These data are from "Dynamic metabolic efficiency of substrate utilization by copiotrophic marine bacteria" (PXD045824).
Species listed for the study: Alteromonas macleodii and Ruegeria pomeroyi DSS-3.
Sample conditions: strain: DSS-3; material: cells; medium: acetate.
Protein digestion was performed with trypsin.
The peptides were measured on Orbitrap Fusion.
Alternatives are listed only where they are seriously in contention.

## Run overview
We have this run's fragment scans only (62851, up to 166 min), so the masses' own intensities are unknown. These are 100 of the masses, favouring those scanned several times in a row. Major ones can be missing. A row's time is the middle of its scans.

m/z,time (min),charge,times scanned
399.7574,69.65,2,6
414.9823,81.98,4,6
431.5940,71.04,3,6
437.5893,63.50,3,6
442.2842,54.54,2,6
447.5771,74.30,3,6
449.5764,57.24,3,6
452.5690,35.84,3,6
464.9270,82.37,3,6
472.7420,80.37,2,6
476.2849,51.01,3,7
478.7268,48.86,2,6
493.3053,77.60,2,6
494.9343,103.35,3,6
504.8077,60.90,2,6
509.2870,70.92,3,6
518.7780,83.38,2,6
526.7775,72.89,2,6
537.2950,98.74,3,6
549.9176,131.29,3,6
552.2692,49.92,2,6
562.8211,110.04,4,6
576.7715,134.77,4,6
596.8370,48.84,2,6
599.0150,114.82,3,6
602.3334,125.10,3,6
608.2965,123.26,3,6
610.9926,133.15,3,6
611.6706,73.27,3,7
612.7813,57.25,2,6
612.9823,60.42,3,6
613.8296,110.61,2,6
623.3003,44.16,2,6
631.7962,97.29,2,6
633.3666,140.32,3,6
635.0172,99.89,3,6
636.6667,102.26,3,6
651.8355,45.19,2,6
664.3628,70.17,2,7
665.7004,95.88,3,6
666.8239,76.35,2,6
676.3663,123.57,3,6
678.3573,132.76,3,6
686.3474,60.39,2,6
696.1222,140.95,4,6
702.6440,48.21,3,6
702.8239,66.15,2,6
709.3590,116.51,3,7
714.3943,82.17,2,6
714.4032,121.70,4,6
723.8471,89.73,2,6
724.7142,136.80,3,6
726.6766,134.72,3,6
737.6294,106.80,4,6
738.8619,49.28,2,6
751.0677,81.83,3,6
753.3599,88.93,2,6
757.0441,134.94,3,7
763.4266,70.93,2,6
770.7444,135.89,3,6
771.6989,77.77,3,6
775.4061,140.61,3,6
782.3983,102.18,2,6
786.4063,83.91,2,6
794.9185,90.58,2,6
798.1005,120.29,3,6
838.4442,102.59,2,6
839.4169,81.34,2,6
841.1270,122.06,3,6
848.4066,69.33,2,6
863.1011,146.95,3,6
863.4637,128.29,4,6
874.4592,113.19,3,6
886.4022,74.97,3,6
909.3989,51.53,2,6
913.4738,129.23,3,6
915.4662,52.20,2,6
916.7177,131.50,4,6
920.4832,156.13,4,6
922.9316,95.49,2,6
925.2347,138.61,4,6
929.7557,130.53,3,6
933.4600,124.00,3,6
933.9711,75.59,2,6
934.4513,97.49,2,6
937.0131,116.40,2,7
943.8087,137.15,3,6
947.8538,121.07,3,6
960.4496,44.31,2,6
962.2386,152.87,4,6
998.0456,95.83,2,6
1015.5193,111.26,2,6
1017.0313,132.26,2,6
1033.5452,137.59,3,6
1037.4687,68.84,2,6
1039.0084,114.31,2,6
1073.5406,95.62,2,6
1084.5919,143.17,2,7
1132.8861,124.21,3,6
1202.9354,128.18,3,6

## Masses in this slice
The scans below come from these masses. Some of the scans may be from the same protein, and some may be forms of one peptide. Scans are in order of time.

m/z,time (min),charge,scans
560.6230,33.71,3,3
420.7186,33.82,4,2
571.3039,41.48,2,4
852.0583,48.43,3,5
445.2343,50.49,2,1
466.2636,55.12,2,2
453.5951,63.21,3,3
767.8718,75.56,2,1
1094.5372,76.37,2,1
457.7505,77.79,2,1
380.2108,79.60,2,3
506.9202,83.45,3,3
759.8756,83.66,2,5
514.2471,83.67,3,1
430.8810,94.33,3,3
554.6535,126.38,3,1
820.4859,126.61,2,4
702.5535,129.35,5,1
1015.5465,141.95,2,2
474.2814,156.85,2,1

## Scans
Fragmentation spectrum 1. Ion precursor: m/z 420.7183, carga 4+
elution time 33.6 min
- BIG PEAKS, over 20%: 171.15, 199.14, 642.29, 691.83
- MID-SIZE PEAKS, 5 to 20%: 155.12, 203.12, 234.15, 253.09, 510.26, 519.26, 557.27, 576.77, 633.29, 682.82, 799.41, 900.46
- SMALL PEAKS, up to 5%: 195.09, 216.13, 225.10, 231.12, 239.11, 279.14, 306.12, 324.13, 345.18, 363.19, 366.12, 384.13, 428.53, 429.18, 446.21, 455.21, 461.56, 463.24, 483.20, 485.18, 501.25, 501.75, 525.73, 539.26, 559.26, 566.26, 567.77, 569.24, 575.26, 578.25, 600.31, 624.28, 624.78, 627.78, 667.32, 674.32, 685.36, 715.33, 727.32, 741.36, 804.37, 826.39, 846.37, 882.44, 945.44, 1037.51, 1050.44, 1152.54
Assignments:
a2 171.15
int(HG) 195.09
b2 199.14
y2-H2O 216.13
int(DH-CO) 225.10
y2 234.15
int(HT) 239.11
int(DH) 253.09
y5++ 279.14
int(HGE-H2O) 306.12
int(HGE) 324.13
y3-H2O 345.18
y3 363.19
int(MDH) 384.13
y11+++ 428.53
y12+++ 461.56
int(VMDH) 483.20
int(MDHT) 485.18
y9-H2O++ 510.26
y9++ 519.26
y5-H2O 539.26
y5 557.27
y10-H2O++ 567.77
y10++ 576.77
y11-H2O++ 633.29
y11++ 642.29
y12-H2O++ 682.82
y6 685.36
y12++ 691.83
y13++ 741.36
y7 799.41
y8-H2O 882.44
y8 900.46
y9 1037.51
y10 1152.54
Candidates, best first:
1. VVVVMDHTNKHGESK [99%]
Protein: 3-oxoadipate CoA-succinyl transferase, beta subunit (dxnH, Q5LNX0)

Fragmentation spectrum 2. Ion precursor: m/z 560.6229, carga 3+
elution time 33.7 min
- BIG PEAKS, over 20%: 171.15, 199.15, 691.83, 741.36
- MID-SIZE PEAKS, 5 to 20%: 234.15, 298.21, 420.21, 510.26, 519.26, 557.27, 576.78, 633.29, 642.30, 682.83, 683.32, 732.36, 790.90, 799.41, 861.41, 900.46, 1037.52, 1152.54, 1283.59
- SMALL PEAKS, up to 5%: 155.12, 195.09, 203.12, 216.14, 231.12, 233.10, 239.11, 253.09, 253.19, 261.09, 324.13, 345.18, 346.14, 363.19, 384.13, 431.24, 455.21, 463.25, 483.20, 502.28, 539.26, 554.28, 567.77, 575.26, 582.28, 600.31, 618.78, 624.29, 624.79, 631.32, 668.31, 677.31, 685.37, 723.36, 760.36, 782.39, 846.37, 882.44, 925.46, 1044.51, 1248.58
Same neutral mass as scan 1, at another charge and at about the same time. Recurring here: that scan's y8, y9, y9++, y10, y10++, y11++, y12++ and y13++.
Assignments:
a2 171.15
int(HG) 195.09
b2 199.15
y2-H2O 216.14
y2 234.15
int(HT) 239.11
int(DH) 253.09
b3 298.21
int(HGE) 324.13
y3-H2O 345.18
int(VMD) 346.14
y3 363.19
int(MDH) 384.13
y4 420.21
int(VMDH) 483.20
y9-H2O++ 510.26
y9++ 519.26
y5-H2O 539.26
y5 557.27
y10-H2O++ 567.77
y10++ 576.78
y11-H2O++ 633.29
y11++ 642.30
y12-H2O++ 682.83
y12-NH3++ 683.32
y6 685.37
y12++ 691.83
y13-H2O++ 732.36
y13++ 741.36
y7-NH3 782.39
y14++ 790.90
y7 799.41
y8-H2O 882.44
y8 900.46
y9 1037.52
y10 1152.54
y11 1283.59
Candidates, best first:
1. VVVVMDHTNKHGESK [99%]
Protein: 3-oxoadipate CoA-succinyl transferase, beta subunit (dxnH, Q5LNX0)

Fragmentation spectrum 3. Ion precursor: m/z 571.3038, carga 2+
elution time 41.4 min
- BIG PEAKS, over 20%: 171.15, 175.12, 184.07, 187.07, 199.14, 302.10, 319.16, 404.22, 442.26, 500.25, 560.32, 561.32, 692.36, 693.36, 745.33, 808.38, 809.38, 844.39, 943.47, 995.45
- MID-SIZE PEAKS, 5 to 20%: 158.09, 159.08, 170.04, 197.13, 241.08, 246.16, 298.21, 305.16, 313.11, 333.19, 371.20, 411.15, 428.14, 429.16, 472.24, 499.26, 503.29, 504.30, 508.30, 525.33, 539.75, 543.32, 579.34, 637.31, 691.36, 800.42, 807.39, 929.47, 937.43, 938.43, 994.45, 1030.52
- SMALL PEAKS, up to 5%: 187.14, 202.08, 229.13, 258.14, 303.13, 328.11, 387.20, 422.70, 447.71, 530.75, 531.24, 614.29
Against scan 1, this peptide measures about 538.25 Da lighter. The peaks in common include that scan's b2. Shifted by that mass, divided by the ion's charge: that scan's y9 to 499.26 (y4 here), y10 to 614.29 (y5 here), y12++ to 422.70 (y7++ here).
Assignments:
a2 171.15
b2 199.14
b3 298.21
y7++ 422.70
y4 499.26
y5 614.29
y6 745.33
y7 844.39
y8 943.47
Candidates, best first:
1. VVVVMDHTNK [99%]
Protein: 3-oxoadipate CoA-succinyl transferase, beta subunit (dxnH, Q5LNX0)

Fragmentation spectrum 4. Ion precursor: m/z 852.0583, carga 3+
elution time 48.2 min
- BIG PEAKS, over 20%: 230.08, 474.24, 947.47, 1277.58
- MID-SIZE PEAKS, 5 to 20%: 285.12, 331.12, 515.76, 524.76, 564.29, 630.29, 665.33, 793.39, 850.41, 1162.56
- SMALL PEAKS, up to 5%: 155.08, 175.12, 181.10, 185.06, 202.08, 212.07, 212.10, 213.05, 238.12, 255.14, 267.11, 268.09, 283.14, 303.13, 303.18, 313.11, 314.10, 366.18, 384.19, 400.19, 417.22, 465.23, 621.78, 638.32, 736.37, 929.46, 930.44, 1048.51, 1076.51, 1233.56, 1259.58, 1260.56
Assignments: no assignments
Candidates, best first: none found

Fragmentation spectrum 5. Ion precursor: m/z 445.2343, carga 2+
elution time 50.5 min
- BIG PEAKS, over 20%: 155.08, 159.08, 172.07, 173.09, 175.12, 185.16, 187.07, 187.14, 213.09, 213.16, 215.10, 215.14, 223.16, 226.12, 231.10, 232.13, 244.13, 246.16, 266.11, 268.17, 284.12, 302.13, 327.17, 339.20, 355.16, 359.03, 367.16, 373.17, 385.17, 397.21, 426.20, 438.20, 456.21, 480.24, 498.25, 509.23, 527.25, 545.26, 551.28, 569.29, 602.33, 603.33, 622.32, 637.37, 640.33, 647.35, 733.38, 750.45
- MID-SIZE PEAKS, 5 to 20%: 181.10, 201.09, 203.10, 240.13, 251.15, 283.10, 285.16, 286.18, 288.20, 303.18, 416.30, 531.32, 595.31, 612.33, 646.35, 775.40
Assignments:
y2-NH3 215.10
b3-H2O 226.12
y2 232.13
b3 244.13
int(ATE-H2O) 284.12
int(ATE) 302.13
b4-H2O 355.16
b4 373.17
b5-H2O 426.20
b6-H2O 527.25
b6 545.26
b7-H2O 640.33
Candidates, best first:
1. AATEATLVN [80%]
Protein: 3-oxoadipate CoA-succinyl transferase, beta subunit (dxnH, Q5LNX0), if the peptide is right

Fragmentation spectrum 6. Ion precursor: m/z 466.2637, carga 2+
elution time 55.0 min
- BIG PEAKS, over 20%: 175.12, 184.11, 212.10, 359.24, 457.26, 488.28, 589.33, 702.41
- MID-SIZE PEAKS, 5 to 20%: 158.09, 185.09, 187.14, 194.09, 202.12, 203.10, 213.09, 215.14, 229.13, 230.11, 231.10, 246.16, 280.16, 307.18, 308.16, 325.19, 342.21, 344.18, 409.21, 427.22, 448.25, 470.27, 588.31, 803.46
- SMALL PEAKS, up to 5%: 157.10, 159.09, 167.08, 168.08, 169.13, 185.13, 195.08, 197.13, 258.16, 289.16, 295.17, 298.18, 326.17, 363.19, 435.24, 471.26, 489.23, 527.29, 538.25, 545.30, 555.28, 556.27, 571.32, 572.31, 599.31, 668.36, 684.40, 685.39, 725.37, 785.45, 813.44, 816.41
Assignments:
y1-NH3 158.09
y1 175.12
int(LA) 185.13
int(TI-CO) 187.14
int(TI-H2O) 197.13
a2 202.12
int(TE-CO) 203.10
b2-H2O 212.10
b2-NH3 213.09
int(TI) 215.14
y2-NH3 229.13
b2 230.11
int(TE) 231.10
y2 246.16
y5++ 295.17
b3-H2O 325.19
b3-NH3 326.17
y3-NH3 342.21
int(ITE) 344.18
y3 359.24
b4-NH3 427.22
precursor-H2O++ 457.26
y4-H2O 470.27
y4 488.28
b5-H2O 555.28
b5-NH3 556.27
y5-H2O 571.32
y5-NH3 572.31
y5 589.33
b6-H2O 668.36
y6-H2O 684.40
y6 702.41
y7-H2O 785.45
y7 803.46
Candidates, best first:
1. QTITELAR [99%]
Protein: 3-oxoadipate CoA-succinyl transferase, beta subunit (dxnH, Q5LNX0)

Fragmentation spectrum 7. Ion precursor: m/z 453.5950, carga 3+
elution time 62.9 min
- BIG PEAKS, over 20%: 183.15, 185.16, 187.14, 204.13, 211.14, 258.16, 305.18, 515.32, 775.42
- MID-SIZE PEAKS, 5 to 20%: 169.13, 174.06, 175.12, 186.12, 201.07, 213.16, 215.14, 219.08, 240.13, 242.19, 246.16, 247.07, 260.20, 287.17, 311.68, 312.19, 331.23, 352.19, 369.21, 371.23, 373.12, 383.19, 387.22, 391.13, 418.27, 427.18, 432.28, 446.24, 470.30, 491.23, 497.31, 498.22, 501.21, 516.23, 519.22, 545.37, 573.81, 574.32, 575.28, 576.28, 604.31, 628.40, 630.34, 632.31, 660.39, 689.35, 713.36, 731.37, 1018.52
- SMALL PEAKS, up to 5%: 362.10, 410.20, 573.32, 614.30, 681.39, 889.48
Assignments:
int(LP-CO) 183.15
a2 185.16
y2-H2O 186.12
int(TL-CO) 187.14
y2 204.13
int(LP) 211.14
b2 213.16
int(TL) 215.14
int(LK) 242.19
y5++ 258.16
y3-H2O 287.17
y3 305.18
int(TLP) 312.19
int(PLTG) 369.21
int(LKE) 371.23
int(EC[Carbamidomethyl]T-H2O) 373.12
int(EC[Carbamidomethyl]T) 391.13
y4 418.27
b4 470.30
y5-H2O 497.31
y5 515.32
int(KEC[Carbamidomethyl]T) 519.22
y10++ 573.81
y6 628.40
b6-H2O 713.36
b6 731.37
y8 889.48
y9 1018.52
Candidates, best first:
1. VLKEC[Carbamidomethyl]TLPLTGK [99%]
Protein: 3-oxoadipate CoA-succinyl transferase, beta subunit (dxnH, Q5LNX0)
Looks chimeric with: MDDLTAIK [z=2] - b2 247.07, y2 260.20, y3 331.23, b3 362.10, y4 432.28, y5 545.37, y6 660.39, y7 775.42

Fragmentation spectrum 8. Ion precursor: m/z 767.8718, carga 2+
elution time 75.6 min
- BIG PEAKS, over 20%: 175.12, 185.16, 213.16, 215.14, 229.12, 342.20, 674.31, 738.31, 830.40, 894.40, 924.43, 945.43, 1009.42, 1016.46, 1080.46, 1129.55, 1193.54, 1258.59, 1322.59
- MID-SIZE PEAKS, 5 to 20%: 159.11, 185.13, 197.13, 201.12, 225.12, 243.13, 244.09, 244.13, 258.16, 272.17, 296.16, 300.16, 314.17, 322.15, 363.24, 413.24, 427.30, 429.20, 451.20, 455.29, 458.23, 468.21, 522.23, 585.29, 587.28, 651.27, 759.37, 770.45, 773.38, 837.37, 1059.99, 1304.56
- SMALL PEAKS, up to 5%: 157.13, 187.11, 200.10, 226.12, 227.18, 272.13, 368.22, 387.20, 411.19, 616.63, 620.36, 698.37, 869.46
Assignments:
int(LA-CO) 157.13
int(VS-CO) 159.11
y1 175.12
int(LA) 185.13
a2 185.16
int(VS) 187.11
int(VE-CO) 201.12
b2 213.16
int(EL-CO) 215.14
int(EL-H2O) 225.12
int(VE) 229.12
int(EL) 243.13
int(ADG) 244.09
y2-CH4SO 258.16
int(DGV) 272.13
int(ELA-H2O) 296.16
int(LAD) 300.16
int(ELA) 314.17
y2 322.15
b3 342.20
int(VELA) 413.24
y3 451.20
b4 455.29
y4-CH4SO 458.23
y4 522.23
y5-CH4SO 587.28
y5 651.27
y6-CH4SO 674.31
b7 698.37
y6 738.31
y7-CH4SO 773.38
y8-CH4SO 830.40
y7 837.37
y8 894.40
y9-CH4SO 945.43
y9 1009.42
y10-CH4SO 1016.46
y10 1080.46
y11-CH4SO 1129.55
y11 1193.54
y12-CH4SO 1258.59
y12 1322.59
Candidates, best first:
1. IVELADGVSEAEM[Oxidation]R [99%]
Protein: 3-oxoadipate CoA-succinyl transferase, beta subunit (dxnH, Q5LNX0)

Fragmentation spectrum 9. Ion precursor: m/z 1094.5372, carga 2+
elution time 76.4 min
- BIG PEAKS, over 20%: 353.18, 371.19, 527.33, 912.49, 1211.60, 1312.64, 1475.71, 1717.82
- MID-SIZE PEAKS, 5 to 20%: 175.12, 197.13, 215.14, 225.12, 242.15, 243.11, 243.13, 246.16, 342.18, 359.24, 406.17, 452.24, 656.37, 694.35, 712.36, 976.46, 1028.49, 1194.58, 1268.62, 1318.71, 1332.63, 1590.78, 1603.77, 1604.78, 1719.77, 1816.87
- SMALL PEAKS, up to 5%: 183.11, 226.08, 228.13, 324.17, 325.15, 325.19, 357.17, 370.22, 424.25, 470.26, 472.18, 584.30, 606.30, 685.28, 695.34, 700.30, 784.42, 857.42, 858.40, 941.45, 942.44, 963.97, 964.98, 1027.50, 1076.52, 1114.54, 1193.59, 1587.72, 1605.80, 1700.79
Assignments: no assignments
Candidates, best first: no peptide assigned
A peptide near this m/z would explain some peaks: EIQVNQYTPSDQQEPAIAR [z=2] - y1 175.12, b2 243.13, y2 246.16, y3 359.24, b3 371.19, b4 470.26, y5 527.33, b5 584.30, y6 656.37, b6 712.36, y8 912.49, y11 1211.60, y12 1312.64, y13 1475.71, y14 1603.77, y15 1717.82

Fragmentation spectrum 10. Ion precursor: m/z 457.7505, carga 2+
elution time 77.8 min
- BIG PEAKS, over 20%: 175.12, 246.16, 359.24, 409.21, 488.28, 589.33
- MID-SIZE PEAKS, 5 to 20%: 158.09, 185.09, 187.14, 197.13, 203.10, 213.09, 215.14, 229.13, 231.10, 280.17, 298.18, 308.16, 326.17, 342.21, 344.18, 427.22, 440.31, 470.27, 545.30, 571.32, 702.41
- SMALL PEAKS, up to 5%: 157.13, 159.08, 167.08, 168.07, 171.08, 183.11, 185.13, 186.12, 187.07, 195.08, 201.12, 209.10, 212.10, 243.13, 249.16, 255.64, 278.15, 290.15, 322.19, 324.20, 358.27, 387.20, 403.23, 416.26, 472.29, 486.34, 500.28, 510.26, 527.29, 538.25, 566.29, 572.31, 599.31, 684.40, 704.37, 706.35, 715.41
Against scan 6, the neutral mass is about 17.03 Da lighter. Recurring here: that scan's y1, y2, y3, y4, y5 and y6. Moved by the same mass: that scan's b2 to 213.09.
Assignments:
int(LA-CO) 157.13
y1-NH3 158.09
y1 175.12
a2 185.09
int(LA) 185.13
int(TI-CO) 187.14
b2-H2O 195.08
int(TI-H2O) 197.13
int(TE-CO) 203.10
b2 213.09
int(TI) 215.14
y2-NH3 229.13
int(TE) 231.10
int(EL) 243.13
y2 246.16
a3 298.18
b3-H2O 308.16
b3 326.17
y3-NH3 342.21
int(ITE) 344.18
y3 359.24
b4-H2O 409.21
b4 427.22
y4-H2O 470.27
y4 488.28
b5-H2O 538.25
y5-H2O 571.32
y5-NH3 572.31
y5 589.33
y6-H2O 684.40
y6 702.41
Candidates, best first:
1. [Gln->pyro-Glu]-QTITELAR [99%]
Protein: 3-oxoadipate CoA-succinyl transferase, beta subunit (dxnH, Q5LNX0)

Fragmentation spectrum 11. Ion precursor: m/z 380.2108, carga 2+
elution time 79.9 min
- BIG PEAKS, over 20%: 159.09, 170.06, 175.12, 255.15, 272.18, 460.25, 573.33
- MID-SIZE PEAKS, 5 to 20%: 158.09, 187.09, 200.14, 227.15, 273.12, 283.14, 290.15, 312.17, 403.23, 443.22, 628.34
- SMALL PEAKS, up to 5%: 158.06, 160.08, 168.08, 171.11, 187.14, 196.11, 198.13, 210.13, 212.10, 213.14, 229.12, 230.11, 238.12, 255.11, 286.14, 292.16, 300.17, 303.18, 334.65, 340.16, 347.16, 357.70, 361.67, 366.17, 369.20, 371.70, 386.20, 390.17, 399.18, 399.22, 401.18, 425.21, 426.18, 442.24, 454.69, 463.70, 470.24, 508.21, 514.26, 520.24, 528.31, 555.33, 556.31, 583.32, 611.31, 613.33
Assignments: no assignments
Candidates, best first: no peptide assigned

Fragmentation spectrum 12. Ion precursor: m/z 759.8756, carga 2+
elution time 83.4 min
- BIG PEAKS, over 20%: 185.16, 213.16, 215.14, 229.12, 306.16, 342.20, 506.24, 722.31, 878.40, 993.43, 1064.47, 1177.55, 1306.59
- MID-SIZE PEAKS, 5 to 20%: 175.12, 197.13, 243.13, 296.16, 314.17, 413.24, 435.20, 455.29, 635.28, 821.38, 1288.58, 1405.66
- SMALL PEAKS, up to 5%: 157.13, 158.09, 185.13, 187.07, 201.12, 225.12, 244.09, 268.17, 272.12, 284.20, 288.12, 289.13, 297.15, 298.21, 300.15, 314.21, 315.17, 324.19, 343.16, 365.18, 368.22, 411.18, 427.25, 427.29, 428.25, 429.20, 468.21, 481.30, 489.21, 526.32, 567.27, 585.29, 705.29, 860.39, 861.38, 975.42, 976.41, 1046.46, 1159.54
Compared with scan 8, the neutral mass is about 15.99 Da lighter. Recurring here: that scan's b2, b3, b4 and y1. Moved by the same mass: that scan's y2 to 306.16, y3 to 435.20, y4 to 506.24, y5 to 635.28, y6 to 722.31.
Assignments:
int(LA-CO) 157.13
y1-NH3 158.09
y1 175.12
int(LA) 185.13
a2 185.16
int(AD) 187.07
int(VE-CO) 201.12
b2 213.16
int(EL-CO) 215.14
int(EL-H2O) 225.12
int(VE) 229.12
int(EL) 243.13
int(ADG) 244.09
int(DGV) 272.12
int(SEA) 288.12
y2-NH3 289.13
int(ELA-H2O) 296.16
int(LAD) 300.15
y2 306.16
int(ELA) 314.17
a3 314.21
b3-H2O 324.19
b3 342.20
int(ADGV) 343.16
int(VELA) 413.24
a4 427.29
int(ELAD) 429.20
y3 435.20
b4 455.29
y4-NH3 489.21
y4 506.24
b5 526.32
y5 635.28
y6-NH3 705.29
y6 722.31
y7 821.38
y8-H2O 860.39
y8-NH3 861.38
y8 878.40
y9-H2O 975.42
y9-NH3 976.41
y9 993.43
y10-H2O 1046.46
y10 1064.47
y11-H2O 1159.54
y11 1177.55
y12-H2O 1288.58
y12 1306.59
y13 1405.66
Candidates, best first:
1. IVELADGVSEAEMR [99%]
Protein: 3-oxoadipate CoA-succinyl transferase, beta subunit (dxnH, Q5LNX0)

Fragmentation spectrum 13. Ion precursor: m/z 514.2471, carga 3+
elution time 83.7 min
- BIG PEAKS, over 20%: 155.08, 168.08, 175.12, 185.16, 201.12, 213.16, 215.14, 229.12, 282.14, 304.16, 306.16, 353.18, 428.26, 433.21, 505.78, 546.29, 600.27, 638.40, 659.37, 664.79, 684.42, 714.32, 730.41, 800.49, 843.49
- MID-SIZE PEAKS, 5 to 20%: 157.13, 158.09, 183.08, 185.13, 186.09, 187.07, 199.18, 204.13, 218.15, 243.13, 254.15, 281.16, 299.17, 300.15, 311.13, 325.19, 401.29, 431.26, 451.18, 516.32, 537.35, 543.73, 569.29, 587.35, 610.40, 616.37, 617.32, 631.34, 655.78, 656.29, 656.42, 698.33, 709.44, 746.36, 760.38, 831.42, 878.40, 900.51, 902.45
Assignments:
y1-NH3 158.09
y1 175.12
a2 185.16
b2 213.16
int(LAD) 300.15
y2 306.16
y10++ 543.73
y11++ 600.27
y12-H2O++ 655.78
y12++ 664.79
y13++ 714.32
Candidates, best first:
1. IVELADGVSEAEMR + a sodium ion in place of a proton (+21.982 Da) (site open) [40%]
Protein: 3-oxoadipate CoA-succinyl transferase, beta subunit (dxnH, Q5LNX0), if the peptide is right

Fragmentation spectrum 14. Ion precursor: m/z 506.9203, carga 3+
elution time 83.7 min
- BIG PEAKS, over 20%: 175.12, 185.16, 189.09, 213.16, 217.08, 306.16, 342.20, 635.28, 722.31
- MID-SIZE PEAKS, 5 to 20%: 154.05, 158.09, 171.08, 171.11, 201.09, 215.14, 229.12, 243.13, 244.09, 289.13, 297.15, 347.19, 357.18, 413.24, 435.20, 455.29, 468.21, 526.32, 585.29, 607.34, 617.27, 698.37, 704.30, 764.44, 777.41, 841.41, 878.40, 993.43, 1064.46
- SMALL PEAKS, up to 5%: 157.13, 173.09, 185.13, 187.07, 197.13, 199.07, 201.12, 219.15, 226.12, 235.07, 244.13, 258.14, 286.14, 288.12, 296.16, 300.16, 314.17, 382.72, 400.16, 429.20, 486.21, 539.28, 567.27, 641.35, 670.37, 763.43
The same neutral mass as scan 12, in a different charge state and at about the same time. Recurring here: that scan's y1, y2, y3, y5, y6, y8, y9 and y10.
Assignments:
int(LA-CO) 157.13
y1-NH3 158.09
int(EA-CO) 173.09
y1 175.12
int(LA) 185.13
a2 185.16
int(AD) 187.07
int(SE-CO) 189.09
int(SE-H2O) 199.07
int(EA) 201.09
int(VE-CO) 201.12
b2 213.16
int(EL-CO) 215.14
int(SE) 217.08
int(GVS-H2O) 226.12
int(VE) 229.12
int(EL) 243.13
int(ADG) 244.09
int(GVS) 244.13
int(SEA) 288.12
y2-NH3 289.13
int(ELA-H2O) 296.16
int(LAD) 300.16
y2 306.16
int(ELA) 314.17
b3 342.20
int(LADG) 357.18
int(VELA) 413.24
int(ELAD) 429.20
y3 435.20
b4 455.29
b5 526.32
y5-H2O 617.27
y5 635.28
b6 641.35
a7 670.37
b7 698.37
y6-H2O 704.30
y6 722.31
y8 878.40
y9 993.43
y10 1064.46
Candidates, best first:
1. IVELADGVSEAEMR [99%]
Protein: 3-oxoadipate CoA-succinyl transferase, beta subunit (dxnH, Q5LNX0)

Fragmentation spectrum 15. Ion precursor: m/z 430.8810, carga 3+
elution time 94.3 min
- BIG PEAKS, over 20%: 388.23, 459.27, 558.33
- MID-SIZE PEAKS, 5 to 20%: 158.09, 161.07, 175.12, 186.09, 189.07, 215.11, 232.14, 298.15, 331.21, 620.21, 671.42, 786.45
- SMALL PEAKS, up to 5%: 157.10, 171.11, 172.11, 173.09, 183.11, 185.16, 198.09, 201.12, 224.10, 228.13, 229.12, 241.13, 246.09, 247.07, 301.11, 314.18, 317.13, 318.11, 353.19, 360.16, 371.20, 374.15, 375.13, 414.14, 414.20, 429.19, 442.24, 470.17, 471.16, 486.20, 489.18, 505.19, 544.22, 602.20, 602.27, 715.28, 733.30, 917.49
Assignments:
int(GV) 157.10
y1-NH3 158.09
a2 161.07
int(VA) 171.11
y1 175.12
int(GGA) 186.09
b2 189.07
int(DL-CO) 201.12
y2-NH3 215.11
int(VAG) 228.13
int(DL) 229.12
y2 232.14
b3 246.09
int(MD) 247.07
y3-NH3 314.18
int(MGGA) 317.13
int(AMD) 318.11
y3 331.21
int(MDL) 360.16
y4-NH3 371.20
b5 374.15
int(GAMD) 375.13
y4 388.23
y5-NH3 442.24
y5 459.27
b6 505.19
y6 558.33
b7-H2O 602.20
b7 620.21
y7 671.42
b8-H2O 715.28
b8 733.30
y8 786.45
y9 917.49
Candidates, best first:
1. GMGGAMDLVAGVGR [99%]
Protein: 3-oxoadipate CoA-succinyl transferase, beta subunit (dxnH, Q5LNX0)

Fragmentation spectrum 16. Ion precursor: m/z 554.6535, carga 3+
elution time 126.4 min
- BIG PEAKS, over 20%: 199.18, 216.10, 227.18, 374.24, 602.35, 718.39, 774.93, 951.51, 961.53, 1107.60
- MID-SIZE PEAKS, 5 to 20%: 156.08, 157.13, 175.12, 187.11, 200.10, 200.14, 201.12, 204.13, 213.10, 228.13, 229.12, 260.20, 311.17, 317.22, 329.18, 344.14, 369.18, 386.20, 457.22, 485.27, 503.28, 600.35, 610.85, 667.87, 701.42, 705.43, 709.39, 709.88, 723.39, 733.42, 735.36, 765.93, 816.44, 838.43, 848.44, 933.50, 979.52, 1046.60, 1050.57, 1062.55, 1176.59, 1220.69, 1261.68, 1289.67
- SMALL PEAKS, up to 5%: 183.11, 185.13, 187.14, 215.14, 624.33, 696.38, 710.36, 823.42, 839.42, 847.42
Assignments:
int(IT-CO) 187.14
a2 199.18
int(NL-CO) 200.14
int(VE-CO) 201.12
int(IT) 215.14
int(TN) 216.10
b2 227.18
int(NL) 228.13
int(VE) 229.12
y2 260.20
int(ITN-H2O) 311.17
y3 317.22
int(ITN) 329.18
y4 374.24
int(TNLG) 386.20
y5-H2O 485.27
y5 503.28
y6 602.35
y12++ 610.85
y13++ 667.87
y7 701.42
y14-H2O++ 709.39
y14-NH3++ 709.88
y14++ 718.39
y15-H2O++ 765.93
y15++ 774.93
y8 838.43
y9-H2O 933.50
y9 951.51
b9 961.53
y11 1107.60
y12 1220.69
Candidates, best first:
1. IITNLGVLDVVEGGLK plus a sodium ion in place of a proton (+21.982 Da), site not determined [90%]
Protein: 3-oxoadipate CoA-succinyl transferase, beta subunit (dxnH, Q5LNX0)

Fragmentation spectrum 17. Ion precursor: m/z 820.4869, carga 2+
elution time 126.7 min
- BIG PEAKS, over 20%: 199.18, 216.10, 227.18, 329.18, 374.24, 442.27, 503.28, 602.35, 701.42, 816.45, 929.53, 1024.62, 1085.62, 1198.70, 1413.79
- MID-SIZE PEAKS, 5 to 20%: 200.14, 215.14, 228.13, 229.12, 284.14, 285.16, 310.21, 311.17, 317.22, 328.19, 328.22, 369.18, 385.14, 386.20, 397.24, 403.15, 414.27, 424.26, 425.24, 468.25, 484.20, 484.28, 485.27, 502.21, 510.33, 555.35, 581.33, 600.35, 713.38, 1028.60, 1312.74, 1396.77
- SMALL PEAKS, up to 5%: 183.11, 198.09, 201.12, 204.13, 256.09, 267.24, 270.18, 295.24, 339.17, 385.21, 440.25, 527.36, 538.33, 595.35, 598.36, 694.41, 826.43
Compared with scan 16, the neutral mass is about 21.98 Da lighter. Shared peaks include that scan's b2, y3, y4, y5, y6 and y7. Moved by the same mass: that scan's y8 to 816.45, y9 to 929.53, y11 to 1085.62, y12 to 1198.70.
Assignments:
int(TN-H2O) 198.09
a2 199.18
int(NL-CO) 200.14
int(LD-CO) 201.12
int(IT) 215.14
int(TN) 216.10
b2 227.18
int(NL) 228.13
int(LD) 229.12
int(LGV) 270.18
int(NLG) 285.16
b3-H2O 310.21
int(ITN-H2O) 311.17
y3 317.22
int(VLD) 328.19
b3 328.22
int(ITN) 329.18
y4 374.24
int(GVLD) 385.21
int(TNLG) 386.20
a4 414.27
b4-H2O 424.26
b4-NH3 425.24
b4 442.27
y5-H2O 485.27
y5 503.28
a5 527.36
b5-NH3 538.33
b5 555.35
b6-NH3 595.35
y6 602.35
b7-NH3 694.41
y7 701.42
y8 816.45
y9 929.53
y10 1028.60
y11 1085.62
y12 1198.70
y13 1312.74
y14-NH3 1396.77
y14 1413.79
Candidates, best first:
1. IITNLGVLDVVEGGLK [99%]
Protein: 3-oxoadipate CoA-succinyl transferase, beta subunit (dxnH, Q5LNX0)

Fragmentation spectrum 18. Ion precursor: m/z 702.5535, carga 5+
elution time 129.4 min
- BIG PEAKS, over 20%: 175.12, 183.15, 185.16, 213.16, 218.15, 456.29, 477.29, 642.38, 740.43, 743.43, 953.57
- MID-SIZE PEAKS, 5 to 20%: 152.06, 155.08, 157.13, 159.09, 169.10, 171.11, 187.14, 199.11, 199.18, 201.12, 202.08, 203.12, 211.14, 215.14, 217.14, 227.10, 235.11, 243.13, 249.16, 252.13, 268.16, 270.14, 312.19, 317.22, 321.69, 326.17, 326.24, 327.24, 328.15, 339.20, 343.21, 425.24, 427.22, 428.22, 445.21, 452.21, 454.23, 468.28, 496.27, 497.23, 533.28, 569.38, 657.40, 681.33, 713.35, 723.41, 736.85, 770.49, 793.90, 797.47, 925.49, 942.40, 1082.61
Assignments: no assignments
Candidates, best first: unassigned

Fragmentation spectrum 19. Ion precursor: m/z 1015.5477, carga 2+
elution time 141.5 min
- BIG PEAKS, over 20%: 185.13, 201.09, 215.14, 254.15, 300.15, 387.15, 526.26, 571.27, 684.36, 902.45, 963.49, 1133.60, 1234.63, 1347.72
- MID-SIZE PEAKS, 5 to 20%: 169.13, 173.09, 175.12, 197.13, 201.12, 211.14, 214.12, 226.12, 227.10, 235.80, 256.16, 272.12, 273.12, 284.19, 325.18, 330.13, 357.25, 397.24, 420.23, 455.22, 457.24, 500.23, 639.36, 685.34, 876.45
Assignments: no assignments
Candidates, best first: no confident match

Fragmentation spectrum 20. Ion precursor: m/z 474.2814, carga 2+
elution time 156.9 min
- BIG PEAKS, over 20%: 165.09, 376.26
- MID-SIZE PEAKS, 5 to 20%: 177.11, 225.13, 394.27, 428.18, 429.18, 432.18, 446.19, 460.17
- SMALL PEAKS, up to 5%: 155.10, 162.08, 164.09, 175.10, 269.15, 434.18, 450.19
Assignments:
y3 376.26
Candidates, best first:
1. VVFPEKTK [60%]
Protein: Transglutaminase-like domain-containing protein (BFV95_0797, A0AB36FWA9, Alteromonas macleodii), if the peptide is right

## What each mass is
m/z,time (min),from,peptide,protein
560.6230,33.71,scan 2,VVVVMDHTNKHGESK,dxnH
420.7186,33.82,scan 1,VVVVMDHTNKHGESK,dxnH
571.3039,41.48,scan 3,VVVVMDHTNK,dxnH
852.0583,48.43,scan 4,unassigned,-
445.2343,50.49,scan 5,AATEATLVN (uncertain),"dxnH, if the peptide is right"
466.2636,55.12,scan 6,QTITELAR,dxnH
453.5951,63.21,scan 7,VLKEC[Carbamidomethyl]TLPLTGK,dxnH
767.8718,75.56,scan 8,IVELADGVSEAEM[Oxidation]R,dxnH
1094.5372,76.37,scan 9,unassigned,-
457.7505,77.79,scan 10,[Gln->pyro-Glu]-QTITELAR,dxnH
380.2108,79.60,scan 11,unassigned,-
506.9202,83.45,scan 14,IVELADGVSEAEMR,dxnH
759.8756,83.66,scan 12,IVELADGVSEAEMR,dxnH
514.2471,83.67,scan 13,"IVELADGVSEAEMR plus a sodium ion in place of a proton (+21.982 Da), site not determined (only a guess)","dxnH, if the peptide is right"
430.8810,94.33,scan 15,GMGGAMDLVAGVGR,dxnH
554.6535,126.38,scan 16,"IITNLGVLDVVEGGLK and a sodium ion in place of a proton (+21.982 Da), position not fixed by the fragments",dxnH
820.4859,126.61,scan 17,IITNLGVLDVVEGGLK,dxnH
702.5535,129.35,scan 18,unassigned,-
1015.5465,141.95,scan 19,unassigned,-
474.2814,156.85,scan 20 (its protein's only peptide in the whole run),VVFPEKTK (uncertain),"Transglutaminase-like domain-containing protein (A0AB36FWA9), if the peptide is right (rests on one peptide)"

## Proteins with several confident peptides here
- Scans 1, 2, 3, 6, 7, 8, 10, 12, 14, 15, 16 and 17: 7 peptides of 3-oxoadipate CoA-succinyl transferase, beta subunit (dxnH, Q5LNX0). These scans cover residues 71-78, 124-164 and 170-199 of its 208 residues. Scans 5 and 13 may belong here too.